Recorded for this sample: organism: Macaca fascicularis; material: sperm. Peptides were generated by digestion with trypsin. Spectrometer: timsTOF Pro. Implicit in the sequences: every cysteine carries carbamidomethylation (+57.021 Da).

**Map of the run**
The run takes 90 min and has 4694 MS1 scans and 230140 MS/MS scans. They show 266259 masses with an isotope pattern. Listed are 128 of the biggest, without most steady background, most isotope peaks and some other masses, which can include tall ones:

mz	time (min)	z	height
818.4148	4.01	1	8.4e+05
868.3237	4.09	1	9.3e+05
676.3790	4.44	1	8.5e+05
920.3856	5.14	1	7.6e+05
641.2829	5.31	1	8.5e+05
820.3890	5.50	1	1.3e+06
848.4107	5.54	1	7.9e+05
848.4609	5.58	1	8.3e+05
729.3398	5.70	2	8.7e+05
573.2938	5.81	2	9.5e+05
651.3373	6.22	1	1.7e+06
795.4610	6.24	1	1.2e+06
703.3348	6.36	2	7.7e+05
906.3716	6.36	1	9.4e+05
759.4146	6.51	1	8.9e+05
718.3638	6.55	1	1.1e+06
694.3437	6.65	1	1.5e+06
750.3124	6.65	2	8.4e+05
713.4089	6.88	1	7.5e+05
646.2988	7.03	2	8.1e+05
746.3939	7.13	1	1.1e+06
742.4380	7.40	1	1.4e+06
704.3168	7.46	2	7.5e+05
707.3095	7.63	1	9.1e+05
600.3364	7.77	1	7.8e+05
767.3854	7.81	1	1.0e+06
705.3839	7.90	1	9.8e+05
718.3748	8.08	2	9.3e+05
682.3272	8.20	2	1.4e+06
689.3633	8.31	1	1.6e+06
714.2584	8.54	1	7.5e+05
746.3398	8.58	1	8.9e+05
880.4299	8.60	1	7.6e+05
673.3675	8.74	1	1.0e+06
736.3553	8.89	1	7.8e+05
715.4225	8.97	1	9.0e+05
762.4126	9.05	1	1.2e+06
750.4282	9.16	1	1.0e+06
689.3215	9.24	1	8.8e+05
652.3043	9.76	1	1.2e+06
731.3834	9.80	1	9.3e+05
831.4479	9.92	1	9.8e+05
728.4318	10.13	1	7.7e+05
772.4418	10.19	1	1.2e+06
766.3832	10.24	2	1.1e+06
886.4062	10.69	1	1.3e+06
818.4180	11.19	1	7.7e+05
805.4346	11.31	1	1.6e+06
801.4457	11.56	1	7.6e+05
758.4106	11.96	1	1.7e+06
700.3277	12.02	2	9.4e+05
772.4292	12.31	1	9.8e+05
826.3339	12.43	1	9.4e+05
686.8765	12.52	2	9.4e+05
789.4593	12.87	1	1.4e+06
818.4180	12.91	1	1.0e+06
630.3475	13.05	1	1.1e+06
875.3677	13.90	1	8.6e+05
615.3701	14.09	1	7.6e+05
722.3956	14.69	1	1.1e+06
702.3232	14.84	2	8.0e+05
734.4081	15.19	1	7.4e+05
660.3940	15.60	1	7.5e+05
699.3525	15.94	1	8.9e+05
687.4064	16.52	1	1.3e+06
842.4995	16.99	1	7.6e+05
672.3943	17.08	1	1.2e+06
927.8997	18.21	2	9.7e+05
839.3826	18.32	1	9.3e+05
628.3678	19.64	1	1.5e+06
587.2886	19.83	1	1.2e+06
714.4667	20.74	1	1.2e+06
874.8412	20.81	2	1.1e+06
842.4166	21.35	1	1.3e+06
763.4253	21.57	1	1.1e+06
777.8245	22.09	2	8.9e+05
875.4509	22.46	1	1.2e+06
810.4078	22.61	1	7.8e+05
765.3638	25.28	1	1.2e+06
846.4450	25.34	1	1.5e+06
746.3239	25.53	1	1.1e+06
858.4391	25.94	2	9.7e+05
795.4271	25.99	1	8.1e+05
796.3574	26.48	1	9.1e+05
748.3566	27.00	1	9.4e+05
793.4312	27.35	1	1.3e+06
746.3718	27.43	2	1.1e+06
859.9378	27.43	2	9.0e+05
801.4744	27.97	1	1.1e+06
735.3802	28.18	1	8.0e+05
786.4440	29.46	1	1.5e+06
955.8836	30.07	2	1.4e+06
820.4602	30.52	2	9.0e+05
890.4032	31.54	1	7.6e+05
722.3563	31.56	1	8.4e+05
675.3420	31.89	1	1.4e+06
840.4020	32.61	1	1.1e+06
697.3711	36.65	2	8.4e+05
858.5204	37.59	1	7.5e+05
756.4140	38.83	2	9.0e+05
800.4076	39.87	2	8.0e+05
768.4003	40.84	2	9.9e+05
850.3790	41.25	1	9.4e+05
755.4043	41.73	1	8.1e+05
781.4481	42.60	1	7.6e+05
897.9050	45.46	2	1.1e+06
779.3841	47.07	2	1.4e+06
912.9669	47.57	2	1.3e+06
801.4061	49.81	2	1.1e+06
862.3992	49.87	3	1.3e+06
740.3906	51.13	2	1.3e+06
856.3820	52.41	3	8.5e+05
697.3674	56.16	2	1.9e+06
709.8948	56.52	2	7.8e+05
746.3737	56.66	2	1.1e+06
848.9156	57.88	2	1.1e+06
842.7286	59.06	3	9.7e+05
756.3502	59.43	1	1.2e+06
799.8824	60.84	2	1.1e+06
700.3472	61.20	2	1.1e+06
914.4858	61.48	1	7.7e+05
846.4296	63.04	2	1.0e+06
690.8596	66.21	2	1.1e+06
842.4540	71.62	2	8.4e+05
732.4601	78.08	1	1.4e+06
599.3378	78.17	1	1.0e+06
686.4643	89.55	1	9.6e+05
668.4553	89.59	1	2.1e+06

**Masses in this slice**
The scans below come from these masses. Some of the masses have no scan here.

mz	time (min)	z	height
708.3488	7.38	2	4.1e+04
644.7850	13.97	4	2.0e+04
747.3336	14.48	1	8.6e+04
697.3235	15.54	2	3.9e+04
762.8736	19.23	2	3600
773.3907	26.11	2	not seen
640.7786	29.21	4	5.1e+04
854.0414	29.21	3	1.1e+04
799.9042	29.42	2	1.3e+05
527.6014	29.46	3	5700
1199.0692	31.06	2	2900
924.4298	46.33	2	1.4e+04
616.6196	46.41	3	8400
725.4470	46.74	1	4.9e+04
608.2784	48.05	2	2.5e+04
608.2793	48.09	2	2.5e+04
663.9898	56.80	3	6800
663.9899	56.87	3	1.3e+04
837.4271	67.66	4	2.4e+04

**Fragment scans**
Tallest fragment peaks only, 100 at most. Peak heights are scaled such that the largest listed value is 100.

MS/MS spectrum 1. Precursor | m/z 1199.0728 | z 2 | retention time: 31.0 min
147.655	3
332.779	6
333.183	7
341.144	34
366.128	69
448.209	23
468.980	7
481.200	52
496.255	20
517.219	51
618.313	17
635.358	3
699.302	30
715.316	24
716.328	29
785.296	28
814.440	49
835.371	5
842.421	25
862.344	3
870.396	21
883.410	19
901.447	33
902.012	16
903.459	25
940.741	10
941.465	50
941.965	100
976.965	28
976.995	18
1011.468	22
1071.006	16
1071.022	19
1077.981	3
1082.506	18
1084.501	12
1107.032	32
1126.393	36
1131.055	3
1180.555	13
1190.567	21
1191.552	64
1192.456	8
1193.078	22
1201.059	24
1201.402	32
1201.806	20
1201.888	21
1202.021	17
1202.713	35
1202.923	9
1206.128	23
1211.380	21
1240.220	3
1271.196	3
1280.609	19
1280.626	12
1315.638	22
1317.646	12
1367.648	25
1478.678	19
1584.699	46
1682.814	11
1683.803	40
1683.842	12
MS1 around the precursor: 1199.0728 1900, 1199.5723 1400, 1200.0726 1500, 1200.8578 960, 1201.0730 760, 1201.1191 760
Ranked matches:
#1 DAATSAPTPAQAPTSESPVAVDASR (prob. 0.90)
Labelled peaks: y3 (333.183), y4 (448.209), y6 (618.313), y8 (814.440), y13 (1315.638), y17 (1682.814), b6 (517.219), b8 (715.316), b10 (883.410), b11 (1011.468), b12 (1082.506), b14 (1280.609), b15 (1367.648), b4-H2O (341.144), b16-H2O (1478.678), precursor-NH3++ (1190.567)

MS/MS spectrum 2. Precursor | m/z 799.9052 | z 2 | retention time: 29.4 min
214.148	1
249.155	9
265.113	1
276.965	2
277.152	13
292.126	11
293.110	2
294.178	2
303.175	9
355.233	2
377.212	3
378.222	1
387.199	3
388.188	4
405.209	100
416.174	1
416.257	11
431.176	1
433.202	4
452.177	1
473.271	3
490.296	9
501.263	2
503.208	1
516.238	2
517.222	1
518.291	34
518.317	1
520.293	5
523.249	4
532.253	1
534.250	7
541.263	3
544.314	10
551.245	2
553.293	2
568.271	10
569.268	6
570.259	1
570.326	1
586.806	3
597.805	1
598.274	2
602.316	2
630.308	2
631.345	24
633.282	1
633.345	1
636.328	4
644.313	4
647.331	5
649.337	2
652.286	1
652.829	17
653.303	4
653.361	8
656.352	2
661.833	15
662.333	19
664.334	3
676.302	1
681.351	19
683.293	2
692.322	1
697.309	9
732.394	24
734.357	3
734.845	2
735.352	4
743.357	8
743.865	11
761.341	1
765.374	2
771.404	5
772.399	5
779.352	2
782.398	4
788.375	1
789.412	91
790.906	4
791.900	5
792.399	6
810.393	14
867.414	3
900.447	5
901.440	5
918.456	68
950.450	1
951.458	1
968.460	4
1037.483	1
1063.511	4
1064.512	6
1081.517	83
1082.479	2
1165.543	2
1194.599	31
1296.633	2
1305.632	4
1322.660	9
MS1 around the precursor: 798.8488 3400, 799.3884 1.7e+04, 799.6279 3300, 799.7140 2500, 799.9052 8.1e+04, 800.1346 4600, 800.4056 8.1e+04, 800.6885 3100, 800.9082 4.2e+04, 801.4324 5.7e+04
Ranked matches:
#1 IYQIYEGTSQIQR (prob. 0.99)
Labelled peaks: y2 (303.175), y3 (416.257), y4 (544.314), y5 (631.345), y6 (732.394), y7 (789.412), y8 (918.456), y9 (1081.517), y9++ (541.263), y10 (1194.599), y10++ (597.805), y11 (1322.660), y11++ (661.833), y12++ (743.357), b2 (277.152), b3 (405.209), b4 (518.291), b5 (681.351), b6 (810.393), b7 (867.414), b8 (968.460), b11 (1296.633), y7-H2O (771.404), y8-H2O (900.447), y9-H2O (1063.511), y9-H2O++ (532.253), y11-NH3 (1305.632), y11-H2O++ (652.829), y12-H2O++ (734.357), y12-NH3++ (734.845), b3-H2O (387.199), b3-NH3 (388.188), b4-NH3 (501.263), b5-NH3 (664.334), b8-H2O (950.450), b9-H2O (1037.483), b10-H2O (1165.543), a2 (249.155), a3 (377.212), a4 (490.296), a5 (653.361), a6 (782.398), precursor-H2O++ (790.906), int. YQ (292.126), int. YE (293.110), int. QIYE (534.250), int. YQIY (568.271), y11++ 13C (662.333), y12-NH3++ 13C (735.352), y12++ 13C (743.865)

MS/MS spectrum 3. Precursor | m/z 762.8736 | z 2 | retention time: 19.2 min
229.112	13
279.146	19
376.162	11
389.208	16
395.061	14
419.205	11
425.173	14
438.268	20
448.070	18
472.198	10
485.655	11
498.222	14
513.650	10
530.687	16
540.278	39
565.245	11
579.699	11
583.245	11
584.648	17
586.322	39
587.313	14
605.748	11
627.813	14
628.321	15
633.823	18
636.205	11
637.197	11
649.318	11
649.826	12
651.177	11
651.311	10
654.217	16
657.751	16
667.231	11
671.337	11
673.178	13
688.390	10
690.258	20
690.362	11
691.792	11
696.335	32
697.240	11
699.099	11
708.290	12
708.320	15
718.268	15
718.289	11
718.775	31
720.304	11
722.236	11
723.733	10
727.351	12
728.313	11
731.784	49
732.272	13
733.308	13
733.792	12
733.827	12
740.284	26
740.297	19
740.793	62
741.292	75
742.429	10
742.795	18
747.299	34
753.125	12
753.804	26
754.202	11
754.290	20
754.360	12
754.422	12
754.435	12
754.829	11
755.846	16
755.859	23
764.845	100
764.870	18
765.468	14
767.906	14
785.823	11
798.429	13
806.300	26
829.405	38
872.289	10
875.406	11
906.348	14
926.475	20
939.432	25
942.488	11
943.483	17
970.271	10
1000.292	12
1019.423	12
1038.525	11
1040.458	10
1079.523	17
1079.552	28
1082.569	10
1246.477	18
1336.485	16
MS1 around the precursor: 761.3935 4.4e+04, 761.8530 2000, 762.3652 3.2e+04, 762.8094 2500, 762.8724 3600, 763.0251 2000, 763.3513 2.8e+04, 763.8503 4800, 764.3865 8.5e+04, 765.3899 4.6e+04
Ranked matches:
#1 ASTWHLQDQPVSR (prob. 0.80)
#2 something else (prob. 0.20)
Labelled peaks: y5 (586.322), y7 (829.405), y8 (942.488), y9 (1079.552), y9++ (540.278), y12++ (727.351), b5 (583.245), b6 (696.335), b8 (939.432), b5-H2O (565.245), precursor-NH3++ (754.360)

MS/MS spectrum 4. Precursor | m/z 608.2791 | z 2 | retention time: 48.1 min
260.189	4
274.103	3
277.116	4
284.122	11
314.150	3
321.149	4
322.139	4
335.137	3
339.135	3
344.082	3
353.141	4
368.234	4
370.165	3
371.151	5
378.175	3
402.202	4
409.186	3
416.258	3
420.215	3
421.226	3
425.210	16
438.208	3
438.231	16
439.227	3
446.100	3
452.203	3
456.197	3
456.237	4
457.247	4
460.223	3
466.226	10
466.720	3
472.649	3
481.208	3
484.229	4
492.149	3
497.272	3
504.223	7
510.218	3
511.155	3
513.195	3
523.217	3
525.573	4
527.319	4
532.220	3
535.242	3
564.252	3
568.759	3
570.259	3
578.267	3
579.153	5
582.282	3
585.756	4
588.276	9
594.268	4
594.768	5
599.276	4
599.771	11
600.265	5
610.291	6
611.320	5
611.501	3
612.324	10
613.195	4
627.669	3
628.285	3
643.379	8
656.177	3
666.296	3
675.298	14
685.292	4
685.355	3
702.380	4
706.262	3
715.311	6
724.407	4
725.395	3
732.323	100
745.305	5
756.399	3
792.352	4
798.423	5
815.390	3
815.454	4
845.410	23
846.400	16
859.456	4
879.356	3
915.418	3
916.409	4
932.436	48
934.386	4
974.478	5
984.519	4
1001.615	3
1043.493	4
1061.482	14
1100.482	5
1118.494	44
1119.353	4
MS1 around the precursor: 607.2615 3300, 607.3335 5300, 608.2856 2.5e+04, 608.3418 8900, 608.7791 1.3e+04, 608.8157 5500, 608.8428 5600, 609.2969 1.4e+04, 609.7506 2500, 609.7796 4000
Ranked matches:
#1 PGESLGSYSYR (prob. 0.99)
Labelled peaks: y3 (425.210), y4 (588.276), y5 (675.298), y6 (732.323), y7 (845.410), y8 (932.436), y8++ (466.720), y9 (1061.482), y10 (1118.494), b3 (284.122), b4 (371.151), b5 (484.229), b7 (628.285), y2-NH3 (321.149), y4-H2O (570.259), y6-NH3 (715.311), y8-NH3 (915.418), y10-H2O (1100.482), b4-H2O (353.141), b5-H2O (466.226), a5 (456.237), precursor-H2O++ (599.276), precursor-NH3++ (599.771), int. GES (274.103)

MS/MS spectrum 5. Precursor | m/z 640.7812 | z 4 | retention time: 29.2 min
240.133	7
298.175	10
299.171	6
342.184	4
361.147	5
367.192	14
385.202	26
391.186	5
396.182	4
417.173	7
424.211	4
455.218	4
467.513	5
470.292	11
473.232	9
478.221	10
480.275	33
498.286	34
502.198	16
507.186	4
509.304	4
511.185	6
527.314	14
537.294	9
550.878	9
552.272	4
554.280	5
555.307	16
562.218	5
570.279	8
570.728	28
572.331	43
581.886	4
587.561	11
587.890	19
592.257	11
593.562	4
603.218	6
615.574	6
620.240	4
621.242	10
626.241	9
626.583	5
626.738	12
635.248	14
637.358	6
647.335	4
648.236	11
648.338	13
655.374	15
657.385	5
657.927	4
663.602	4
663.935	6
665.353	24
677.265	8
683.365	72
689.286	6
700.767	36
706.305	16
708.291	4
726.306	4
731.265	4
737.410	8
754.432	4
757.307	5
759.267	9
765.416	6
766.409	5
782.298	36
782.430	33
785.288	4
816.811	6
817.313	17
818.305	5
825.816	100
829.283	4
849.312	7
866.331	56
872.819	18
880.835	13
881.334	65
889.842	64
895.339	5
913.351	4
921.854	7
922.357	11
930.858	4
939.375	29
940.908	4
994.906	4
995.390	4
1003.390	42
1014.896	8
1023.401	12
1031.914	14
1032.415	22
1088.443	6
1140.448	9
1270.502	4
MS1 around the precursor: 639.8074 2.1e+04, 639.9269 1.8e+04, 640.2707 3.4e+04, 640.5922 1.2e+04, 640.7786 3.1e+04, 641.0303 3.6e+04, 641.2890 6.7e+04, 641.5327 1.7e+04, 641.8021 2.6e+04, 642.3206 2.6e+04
Ranked matches:
#1 PISSIGQVQSYMEHHCNNSTDR (prob. 0.99)
Labelled peaks: y3 (391.186), y4 (478.221), y5 (592.257), y6 (706.305), y7 (866.331), y8 (1003.390), y8++ (502.198), y9 (1140.448), y9++ (570.728), y10++ (635.248), y11++ (700.767), y11+++ (467.513), y12++ (782.298), y13++ (825.816), y13+++ (550.878), y14++ (889.842), y14+++ (593.562), y15++ (939.375), y15+++ (626.583), y17++ (1031.914), b3 (298.175), b4 (385.202), b5 (498.286), b6 (555.307), b7 (683.365), b8 (782.430), y7-NH3 (849.312), y9-NH3++ (562.218), y10-H2O++ (626.241), y10-NH3++ (626.738), y13-H2O++ (816.811), y14-H2O++ (880.835), y14-NH3++ (881.334), y15-NH3++ (930.858), y17-NH3++ (1023.401), b4-H2O (367.192), b5-H2O (480.275), b6-H2O (537.294), b7-H2O (665.353), a5 (470.292), a6 (527.314), a7 (655.374), a8 (754.432), int. IGQ (299.171), y17++ 13C (1032.415)

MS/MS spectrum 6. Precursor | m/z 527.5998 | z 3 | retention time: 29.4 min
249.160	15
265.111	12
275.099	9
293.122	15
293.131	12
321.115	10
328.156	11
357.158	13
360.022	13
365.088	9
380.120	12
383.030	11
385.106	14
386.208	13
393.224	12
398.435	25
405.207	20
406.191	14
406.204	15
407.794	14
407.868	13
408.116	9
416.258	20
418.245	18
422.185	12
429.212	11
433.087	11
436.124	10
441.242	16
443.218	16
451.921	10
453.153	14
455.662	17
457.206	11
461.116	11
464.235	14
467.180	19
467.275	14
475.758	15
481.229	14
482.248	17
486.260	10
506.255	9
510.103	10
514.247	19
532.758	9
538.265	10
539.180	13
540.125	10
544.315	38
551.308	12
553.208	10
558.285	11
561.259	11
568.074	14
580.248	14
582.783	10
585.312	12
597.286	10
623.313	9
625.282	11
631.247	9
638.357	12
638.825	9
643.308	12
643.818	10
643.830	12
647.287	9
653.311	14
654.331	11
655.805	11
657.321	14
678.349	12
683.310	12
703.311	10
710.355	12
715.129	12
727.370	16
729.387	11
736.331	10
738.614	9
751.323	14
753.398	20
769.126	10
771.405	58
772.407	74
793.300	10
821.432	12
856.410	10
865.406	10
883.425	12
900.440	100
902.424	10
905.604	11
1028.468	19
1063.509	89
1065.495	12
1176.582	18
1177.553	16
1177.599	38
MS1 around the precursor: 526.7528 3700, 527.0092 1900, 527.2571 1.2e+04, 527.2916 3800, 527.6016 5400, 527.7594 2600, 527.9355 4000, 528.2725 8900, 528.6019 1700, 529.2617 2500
Against scan 2, this peptide measures about 18.02 Da lighter. Shared peaks include scan 2's b3, y3 and y4. Moved by the same mass: scan 2's y7 to 771.405, y8 to 900.440, y9 to 1063.509, y10 to 1176.582.
Ranked matches:
#1 IYQIYEGT[-18.0106]SQIQR (prob. 0.55)
#2 IYQIYEGTS[-18.0106]QIQR (prob. 0.35)
Positional isomers that this scan does not fully resolve.
Labelled peaks under the best match: y3 (416.258), y4 (544.315), y7 (771.405), y7++ (386.208), y8 (900.440), y9 (1063.509), y10 (1176.582), b3 (405.207), y7-H2O (753.398), y8-NH3 (883.425), y11-H2O++ (643.830), a2 (249.160), int. IYE (406.191)

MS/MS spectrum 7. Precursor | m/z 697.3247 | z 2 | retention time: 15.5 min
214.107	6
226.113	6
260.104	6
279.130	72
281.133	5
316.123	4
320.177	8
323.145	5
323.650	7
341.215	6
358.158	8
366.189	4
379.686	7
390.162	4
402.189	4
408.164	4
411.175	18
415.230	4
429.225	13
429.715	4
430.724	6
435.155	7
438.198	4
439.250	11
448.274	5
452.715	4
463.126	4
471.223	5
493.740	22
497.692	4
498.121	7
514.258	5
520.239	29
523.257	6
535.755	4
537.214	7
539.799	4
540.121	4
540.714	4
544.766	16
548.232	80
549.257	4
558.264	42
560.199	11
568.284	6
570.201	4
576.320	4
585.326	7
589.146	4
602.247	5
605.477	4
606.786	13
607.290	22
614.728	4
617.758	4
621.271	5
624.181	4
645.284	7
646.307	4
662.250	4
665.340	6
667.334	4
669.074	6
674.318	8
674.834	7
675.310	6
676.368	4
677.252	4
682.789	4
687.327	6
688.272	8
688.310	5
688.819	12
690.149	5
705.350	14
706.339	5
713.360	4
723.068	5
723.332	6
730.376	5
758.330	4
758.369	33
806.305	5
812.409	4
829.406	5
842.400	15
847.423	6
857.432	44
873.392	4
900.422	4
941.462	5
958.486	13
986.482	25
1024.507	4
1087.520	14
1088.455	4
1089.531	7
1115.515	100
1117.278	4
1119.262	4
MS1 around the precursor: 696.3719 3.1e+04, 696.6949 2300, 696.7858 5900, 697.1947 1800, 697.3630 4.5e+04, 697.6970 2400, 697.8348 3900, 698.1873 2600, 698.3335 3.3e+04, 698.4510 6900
Ranked matches:
#1 LCHHPIVEEPY (prob. 0.99)
Labelled peaks: y2 (279.130), y4 (537.214), b3 (411.175), b4 (548.232), b5 (645.284), b5++ (323.145), b6 (758.369), b6++ (379.686), b7 (857.432), b8 (986.482), b8++ (493.740), b9 (1115.515), b9++ (558.264), b10++ (606.786), y3-H2O (390.162), b9-H2O++ (549.257), a4 (520.239), a6 (730.376), a8 (958.486), a9 (1087.520), precursor-H2O++ (688.310), int. VEE (358.158), int. PIVE (439.250), int. PIVEEP (665.340)

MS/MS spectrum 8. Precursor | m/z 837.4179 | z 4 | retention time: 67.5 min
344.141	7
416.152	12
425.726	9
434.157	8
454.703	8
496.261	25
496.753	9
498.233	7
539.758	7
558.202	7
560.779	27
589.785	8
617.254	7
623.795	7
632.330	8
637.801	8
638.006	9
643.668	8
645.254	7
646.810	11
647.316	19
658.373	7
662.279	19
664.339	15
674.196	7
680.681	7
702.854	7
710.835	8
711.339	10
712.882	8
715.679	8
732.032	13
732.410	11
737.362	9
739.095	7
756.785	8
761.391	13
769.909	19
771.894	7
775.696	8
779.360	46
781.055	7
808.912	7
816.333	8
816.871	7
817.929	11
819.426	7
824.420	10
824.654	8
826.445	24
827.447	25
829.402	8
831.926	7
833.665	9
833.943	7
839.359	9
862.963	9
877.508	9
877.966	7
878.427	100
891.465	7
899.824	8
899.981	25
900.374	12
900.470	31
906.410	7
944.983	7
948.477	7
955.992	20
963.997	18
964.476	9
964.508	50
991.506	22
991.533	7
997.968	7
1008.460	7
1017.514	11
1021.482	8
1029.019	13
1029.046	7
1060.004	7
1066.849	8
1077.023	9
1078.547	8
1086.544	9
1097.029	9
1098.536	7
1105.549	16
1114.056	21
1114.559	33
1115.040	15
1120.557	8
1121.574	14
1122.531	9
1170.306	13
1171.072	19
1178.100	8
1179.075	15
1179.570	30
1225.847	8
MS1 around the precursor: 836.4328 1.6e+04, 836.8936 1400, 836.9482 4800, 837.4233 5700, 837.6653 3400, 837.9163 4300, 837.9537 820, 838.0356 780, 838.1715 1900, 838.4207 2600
Ranked matches: no reliable match

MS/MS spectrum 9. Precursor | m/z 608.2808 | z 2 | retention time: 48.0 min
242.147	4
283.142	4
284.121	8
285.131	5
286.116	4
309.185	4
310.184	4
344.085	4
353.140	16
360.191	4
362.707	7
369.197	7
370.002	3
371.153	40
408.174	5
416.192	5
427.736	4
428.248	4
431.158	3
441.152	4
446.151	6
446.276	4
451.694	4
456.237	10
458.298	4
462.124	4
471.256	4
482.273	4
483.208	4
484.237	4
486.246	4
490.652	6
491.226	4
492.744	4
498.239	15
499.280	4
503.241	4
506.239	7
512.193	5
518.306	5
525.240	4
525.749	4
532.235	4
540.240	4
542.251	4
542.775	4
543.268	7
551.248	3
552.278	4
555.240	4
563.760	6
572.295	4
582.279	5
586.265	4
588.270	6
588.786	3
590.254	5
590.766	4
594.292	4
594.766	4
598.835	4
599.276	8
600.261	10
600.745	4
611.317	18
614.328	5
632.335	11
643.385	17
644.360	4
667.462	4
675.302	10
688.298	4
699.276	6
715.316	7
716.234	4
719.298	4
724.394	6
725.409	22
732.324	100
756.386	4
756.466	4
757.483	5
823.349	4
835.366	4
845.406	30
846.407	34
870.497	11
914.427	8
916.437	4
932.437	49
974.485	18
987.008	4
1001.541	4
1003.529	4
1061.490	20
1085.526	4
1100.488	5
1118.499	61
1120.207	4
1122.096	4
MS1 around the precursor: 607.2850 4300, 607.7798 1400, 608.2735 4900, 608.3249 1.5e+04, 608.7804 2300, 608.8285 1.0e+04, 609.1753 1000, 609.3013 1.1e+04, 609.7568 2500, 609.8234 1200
Same precursor as scan 4 and at about the same time. Recurring here: that scan's b4, b5, y4, y5, y6, y7, y8 and y10.
Ranked matches:
#1 PGESLGSYSYR (prob. 0.99)
Labelled peaks: y4 (588.270), y5 (675.302), y6 (732.324), y7 (845.406), y8 (932.437), y10 (1118.499), b3 (284.121), b4 (371.153), b5 (484.237), y8-H2O (914.427), y10-H2O (1100.488), b4-H2O (353.140), a5 (456.237), precursor-H2O++ (599.276)

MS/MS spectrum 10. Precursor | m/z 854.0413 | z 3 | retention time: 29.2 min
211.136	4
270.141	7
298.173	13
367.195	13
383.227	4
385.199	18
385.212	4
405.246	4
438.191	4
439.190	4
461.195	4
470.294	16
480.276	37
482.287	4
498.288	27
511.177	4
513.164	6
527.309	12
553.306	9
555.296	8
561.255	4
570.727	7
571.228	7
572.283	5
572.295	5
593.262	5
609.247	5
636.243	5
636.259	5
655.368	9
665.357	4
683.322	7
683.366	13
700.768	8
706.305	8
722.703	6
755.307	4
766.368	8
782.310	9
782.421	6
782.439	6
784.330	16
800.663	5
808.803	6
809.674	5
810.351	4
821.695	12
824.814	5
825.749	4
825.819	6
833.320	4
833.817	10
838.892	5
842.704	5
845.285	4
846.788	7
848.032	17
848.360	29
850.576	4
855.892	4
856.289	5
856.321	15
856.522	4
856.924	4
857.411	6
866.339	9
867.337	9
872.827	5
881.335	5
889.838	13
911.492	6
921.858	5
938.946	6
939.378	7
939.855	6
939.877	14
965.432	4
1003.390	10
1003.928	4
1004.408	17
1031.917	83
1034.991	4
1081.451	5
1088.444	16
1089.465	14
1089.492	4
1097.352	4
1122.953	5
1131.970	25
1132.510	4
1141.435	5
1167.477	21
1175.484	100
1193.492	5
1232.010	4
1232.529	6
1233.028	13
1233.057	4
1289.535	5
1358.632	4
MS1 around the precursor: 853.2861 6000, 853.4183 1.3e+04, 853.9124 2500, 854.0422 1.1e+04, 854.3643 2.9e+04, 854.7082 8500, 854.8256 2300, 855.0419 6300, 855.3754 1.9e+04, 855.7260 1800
Same neutral mass as scan 5, in a different charge state and at about the same time. Shared peaks include scan 5's y8, y9++, y11++, y12++, y13++, y14++, y15++ and y17++.
Ranked matches:
#1 PISSIGQVQSYMEHHCNNSTDR (prob. 0.99)
Labelled peaks: y6 (706.305), y7 (866.339), y8 (1003.390), y9++ (570.727), y11++ (700.768), y12++ (782.310), y13++ (825.819), y14++ (889.838), y15++ (939.378), y17++ (1031.917), y18++ (1088.444), y19++ (1131.970), y20++ (1175.484), y21++ (1232.010), y21+++ (821.695), b3 (298.173), b4 (385.212), b5 (498.288), b7 (683.366), b8 (782.439), b21++ (1193.492), y4-NH3 (461.195), y14-NH3++ (881.335), y19-H2O++ (1122.953), b4-H2O (367.195), b5-H2O (480.276), b7-H2O (665.357), b15-H2O++ (838.892), a5 (470.294), a7 (655.368), precursor-H2O+++ (848.032), precursor-NH3+++ (848.360), y9++ 13C (571.228), y7 13C (867.337), y15++ 13C (939.877)

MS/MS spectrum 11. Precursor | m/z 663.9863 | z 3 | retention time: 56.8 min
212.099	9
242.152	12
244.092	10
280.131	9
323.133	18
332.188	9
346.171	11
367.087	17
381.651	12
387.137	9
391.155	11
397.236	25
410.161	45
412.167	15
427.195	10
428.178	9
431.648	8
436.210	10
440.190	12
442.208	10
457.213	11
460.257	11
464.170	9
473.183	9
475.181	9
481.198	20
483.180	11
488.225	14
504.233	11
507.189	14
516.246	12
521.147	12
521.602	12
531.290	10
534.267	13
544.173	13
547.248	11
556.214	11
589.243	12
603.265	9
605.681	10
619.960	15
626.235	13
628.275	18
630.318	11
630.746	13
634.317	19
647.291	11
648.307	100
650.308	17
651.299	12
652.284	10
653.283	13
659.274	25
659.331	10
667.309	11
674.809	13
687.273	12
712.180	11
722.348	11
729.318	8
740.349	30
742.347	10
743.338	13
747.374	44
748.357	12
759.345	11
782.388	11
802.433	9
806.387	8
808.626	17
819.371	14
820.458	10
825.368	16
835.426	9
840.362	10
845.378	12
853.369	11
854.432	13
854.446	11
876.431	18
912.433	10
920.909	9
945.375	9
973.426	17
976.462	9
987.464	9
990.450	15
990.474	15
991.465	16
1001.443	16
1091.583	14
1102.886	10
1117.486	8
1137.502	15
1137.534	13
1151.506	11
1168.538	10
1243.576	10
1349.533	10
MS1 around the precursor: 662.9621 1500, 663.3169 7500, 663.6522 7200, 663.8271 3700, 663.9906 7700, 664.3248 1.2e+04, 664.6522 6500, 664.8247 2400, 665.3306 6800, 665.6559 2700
Ranked matches:
#1 QLPNESALFDQVNSNWK (prob. 0.90)
Labelled peaks: y4 (534.267), y5 (648.307), y6 (747.374), y8 (990.474), y9 (1137.534), b2 (242.152), b7 (740.349), b11 (1243.576), y8-NH3 (973.426), b6-H2O (651.299), b6-NH3 (652.284), b7-H2O (722.348), b8-H2O (835.426), int. PNES (428.178)

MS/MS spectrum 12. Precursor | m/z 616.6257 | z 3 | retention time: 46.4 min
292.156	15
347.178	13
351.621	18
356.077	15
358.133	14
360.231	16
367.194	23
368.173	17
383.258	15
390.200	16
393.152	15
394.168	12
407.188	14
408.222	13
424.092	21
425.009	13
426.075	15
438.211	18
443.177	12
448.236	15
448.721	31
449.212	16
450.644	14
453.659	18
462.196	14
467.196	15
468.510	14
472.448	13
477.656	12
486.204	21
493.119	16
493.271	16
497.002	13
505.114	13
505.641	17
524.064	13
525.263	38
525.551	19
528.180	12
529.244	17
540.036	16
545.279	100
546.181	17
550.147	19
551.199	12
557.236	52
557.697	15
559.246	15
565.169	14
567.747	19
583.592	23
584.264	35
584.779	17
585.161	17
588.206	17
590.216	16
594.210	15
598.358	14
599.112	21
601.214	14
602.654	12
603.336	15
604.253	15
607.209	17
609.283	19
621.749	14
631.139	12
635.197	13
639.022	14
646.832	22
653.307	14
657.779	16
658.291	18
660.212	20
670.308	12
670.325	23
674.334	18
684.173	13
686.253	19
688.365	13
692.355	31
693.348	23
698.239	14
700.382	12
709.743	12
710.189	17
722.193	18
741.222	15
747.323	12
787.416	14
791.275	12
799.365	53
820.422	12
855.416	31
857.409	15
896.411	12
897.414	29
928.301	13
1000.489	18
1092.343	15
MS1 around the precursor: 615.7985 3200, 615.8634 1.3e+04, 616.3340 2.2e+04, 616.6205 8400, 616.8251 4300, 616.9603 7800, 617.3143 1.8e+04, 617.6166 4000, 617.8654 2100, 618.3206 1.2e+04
Ranked matches:
#1 AGAGHYIEPPYFPLCR (prob. 0.99)
Labelled peaks: y3 (448.236), y4 (545.279), y5 (692.355), y6 (855.416), y8++ (525.263), b6 (557.236), b7 (670.325), b8 (799.365), b9 (896.411), b9++ (448.721)

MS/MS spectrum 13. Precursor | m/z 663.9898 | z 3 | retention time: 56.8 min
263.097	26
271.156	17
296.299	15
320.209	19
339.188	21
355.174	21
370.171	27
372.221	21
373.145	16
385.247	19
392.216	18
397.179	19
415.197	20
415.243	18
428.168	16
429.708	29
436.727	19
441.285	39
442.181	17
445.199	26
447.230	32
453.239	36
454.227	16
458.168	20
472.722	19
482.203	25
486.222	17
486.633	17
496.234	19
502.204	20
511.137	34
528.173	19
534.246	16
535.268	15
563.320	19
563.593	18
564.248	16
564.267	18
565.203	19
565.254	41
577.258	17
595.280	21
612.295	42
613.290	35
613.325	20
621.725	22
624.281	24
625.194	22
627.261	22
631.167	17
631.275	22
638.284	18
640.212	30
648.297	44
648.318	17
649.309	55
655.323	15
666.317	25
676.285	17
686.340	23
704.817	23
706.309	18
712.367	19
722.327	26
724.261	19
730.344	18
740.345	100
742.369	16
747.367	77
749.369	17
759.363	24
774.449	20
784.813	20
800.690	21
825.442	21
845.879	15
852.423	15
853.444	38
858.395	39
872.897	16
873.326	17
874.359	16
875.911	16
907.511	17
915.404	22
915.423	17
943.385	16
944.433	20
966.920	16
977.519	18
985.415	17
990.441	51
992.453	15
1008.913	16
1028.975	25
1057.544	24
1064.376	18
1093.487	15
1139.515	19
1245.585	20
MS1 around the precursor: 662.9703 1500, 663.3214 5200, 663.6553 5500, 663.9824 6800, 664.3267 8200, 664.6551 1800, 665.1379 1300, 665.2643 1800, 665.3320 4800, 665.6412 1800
The same precursor as scan 11 and at about the same time. Recurring here: that scan's b7, y5 and y6.
Ranked matches:
#1 QLPNESALFDQVNSNWK (prob. 0.90)
Labelled peaks: y3 (447.230), y5 (648.297), y6 (747.367), y8 (990.441), b4 (453.239), b7 (740.345), b8 (853.444), y5-NH3 (631.275), y6-NH3 (730.344), y7-NH3 (858.395), y7-NH3++ (429.708), b5-H2O (564.267), b5-NH3 (565.254), b7-H2O (722.327), a8 (825.442), int. LPNE (454.227), int. PNESAL (612.295)

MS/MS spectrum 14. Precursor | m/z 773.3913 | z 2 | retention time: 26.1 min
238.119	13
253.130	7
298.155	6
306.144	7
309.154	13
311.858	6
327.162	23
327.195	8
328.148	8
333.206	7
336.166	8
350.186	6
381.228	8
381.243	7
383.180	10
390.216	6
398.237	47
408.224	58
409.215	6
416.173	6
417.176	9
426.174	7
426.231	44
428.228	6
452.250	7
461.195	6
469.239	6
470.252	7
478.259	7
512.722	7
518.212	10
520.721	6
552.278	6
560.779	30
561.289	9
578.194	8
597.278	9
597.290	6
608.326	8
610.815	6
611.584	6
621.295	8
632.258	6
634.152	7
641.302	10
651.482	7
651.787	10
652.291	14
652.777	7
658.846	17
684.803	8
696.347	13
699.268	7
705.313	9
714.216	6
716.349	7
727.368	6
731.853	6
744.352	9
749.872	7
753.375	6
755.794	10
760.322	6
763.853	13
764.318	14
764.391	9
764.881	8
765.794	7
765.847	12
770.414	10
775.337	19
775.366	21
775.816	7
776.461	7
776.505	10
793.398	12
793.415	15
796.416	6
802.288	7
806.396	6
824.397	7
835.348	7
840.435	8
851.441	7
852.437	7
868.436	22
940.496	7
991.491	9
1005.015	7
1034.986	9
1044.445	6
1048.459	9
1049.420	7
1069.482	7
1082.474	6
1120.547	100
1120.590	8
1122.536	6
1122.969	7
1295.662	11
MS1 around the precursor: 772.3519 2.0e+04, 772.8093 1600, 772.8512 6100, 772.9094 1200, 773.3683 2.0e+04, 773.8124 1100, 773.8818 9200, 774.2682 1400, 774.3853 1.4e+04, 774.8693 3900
Ranked matches:
#1 APASVPETPTAVTAPH (prob. 0.50)
#2 something else (prob. 0.50)
Labelled peaks: y2 (253.130), y8 (793.415), y11 (1120.547), y11++ (560.779), b4 (327.162), b5 (426.231), b8 (753.375), b4-H2O (309.154), b5-H2O (408.224), a5 (398.237), precursor-H2O++ (764.391), precursor-NH3++ (764.881), int. PET (328.148), int. PASVP (452.250)

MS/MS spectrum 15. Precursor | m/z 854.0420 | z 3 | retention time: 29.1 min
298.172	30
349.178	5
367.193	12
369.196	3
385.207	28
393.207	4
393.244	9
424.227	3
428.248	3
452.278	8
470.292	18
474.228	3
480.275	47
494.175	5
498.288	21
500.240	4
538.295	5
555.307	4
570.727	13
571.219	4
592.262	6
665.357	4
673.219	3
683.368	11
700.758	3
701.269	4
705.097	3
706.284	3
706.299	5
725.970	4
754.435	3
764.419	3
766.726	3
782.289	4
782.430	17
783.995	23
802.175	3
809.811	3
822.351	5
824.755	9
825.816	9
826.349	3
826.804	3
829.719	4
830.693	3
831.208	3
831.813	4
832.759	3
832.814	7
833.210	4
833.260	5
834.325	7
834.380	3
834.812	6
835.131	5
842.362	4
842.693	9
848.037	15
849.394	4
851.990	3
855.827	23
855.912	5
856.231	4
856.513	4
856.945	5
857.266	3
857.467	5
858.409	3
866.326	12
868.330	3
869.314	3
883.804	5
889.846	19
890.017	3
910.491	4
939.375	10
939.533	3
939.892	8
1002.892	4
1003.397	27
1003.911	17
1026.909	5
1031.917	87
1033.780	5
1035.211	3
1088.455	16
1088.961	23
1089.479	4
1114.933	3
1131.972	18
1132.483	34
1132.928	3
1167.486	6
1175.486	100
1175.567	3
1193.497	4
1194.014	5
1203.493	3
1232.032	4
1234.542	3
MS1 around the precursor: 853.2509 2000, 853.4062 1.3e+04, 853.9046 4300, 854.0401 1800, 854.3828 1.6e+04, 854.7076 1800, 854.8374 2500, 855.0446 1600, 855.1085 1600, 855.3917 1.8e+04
Same precursor as scan 10 and at about the same time. Shared peaks include scan 10's y13++, y14++, y15++, y17++, y18++, y19++, y20++ and y21++.
Ranked matches:
#1 PISSIGQVQSYMEHHCNNSTDR (prob. 0.99)
Labelled peaks: y5 (592.262), y6 (706.299), y7 (866.326), y8 (1003.397), y9++ (570.727), y11++ (700.758), y12++ (782.289), y13++ (825.816), y14++ (889.846), y15++ (939.375), y17++ (1031.917), y18++ (1088.455), y19++ (1131.972), y20++ (1175.486), y20+++ (783.995), y21++ (1232.032), b3 (298.172), b4 (385.207), b5 (498.288), b6 (555.307), b7 (683.368), b8 (782.430), b9 (910.491), b21++ (1193.497), b4-H2O (367.193), b5-H2O (480.275), b7-H2O (665.357), b8-H2O (764.419), a5 (470.292), a8 (754.435), precursor-H2O+++ (848.037), y18++ 13C (1088.961), y19++ 13C (1132.483)

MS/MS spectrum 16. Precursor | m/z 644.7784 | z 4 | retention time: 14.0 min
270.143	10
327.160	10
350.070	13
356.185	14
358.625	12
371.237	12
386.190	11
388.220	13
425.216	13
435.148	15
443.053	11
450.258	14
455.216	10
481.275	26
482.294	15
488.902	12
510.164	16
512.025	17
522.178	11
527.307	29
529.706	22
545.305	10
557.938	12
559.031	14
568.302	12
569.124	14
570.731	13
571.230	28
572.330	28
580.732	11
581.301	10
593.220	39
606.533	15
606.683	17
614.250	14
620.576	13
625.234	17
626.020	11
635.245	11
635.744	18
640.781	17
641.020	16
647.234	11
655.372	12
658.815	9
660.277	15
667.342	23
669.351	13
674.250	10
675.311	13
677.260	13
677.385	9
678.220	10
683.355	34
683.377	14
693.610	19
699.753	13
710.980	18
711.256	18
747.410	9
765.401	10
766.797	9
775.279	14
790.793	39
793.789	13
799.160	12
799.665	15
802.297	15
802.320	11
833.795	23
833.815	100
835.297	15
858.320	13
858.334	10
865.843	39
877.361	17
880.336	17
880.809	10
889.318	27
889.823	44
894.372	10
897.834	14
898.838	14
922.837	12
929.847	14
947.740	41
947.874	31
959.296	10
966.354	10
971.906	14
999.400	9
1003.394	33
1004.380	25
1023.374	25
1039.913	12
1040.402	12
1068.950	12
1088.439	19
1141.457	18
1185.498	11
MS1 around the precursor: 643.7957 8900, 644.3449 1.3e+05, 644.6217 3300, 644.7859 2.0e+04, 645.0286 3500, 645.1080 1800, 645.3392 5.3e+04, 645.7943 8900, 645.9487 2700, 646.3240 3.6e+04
Against scan 15, this peptide measures about 15.98 Da heavier. The peaks in common include that scan's b7, y8 and y9++. Shifted by that mass, divided by the ion's charge: scan 15's y13++ to 833.815, y14++ to 897.834, y17++ to 1039.913.
Ranked matches:
#1 PISSIGQVQSYM[+15.9949]EHHCNNSTDR (prob. 0.55)
#2 something else (prob. 0.45)
Labelled peaks: y8 (1003.394), y9++ (570.731), y10++ (635.245), y13++ (833.815), y14++ (897.834), y17++ (1039.913), y17+++ (693.610), b7 (683.377), y11-H2O++ (699.753), y14-CH4SO++ (865.843), y14-NH3++ (889.318), b8-NH3 (765.401), a7 (655.372), y14-NH3++ 13C (889.823)

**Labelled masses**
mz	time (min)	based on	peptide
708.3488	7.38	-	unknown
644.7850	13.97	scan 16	PISSIGQVQSYM[+15.9949]EHHCNNSTDR (uncertain)
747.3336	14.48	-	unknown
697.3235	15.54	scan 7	LCHHPIVEEPY
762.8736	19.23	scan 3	ASTWHLQDQPVSR (uncertain)
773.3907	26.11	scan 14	APASVPETPTAVTAPH (uncertain)
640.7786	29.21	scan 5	PISSIGQVQSYMEHHCNNSTDR
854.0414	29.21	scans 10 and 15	PISSIGQVQSYMEHHCNNSTDR
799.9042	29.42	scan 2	IYQIYEGTSQIQR
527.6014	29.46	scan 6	IYQIYEGT[-18.0106]SQIQR (site uncertain)
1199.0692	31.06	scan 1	DAATSAPTPAQAPTSESPVAVDASR
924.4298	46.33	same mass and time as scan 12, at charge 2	AGAGHYIEPPYFPLCR
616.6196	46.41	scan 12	AGAGHYIEPPYFPLCR
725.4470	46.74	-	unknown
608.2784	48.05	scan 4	PGESLGSYSYR
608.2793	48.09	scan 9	PGESLGSYSYR
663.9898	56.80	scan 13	QLPNESALFDQVNSNWK
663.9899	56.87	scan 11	QLPNESALFDQVNSNWK
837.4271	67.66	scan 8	unknown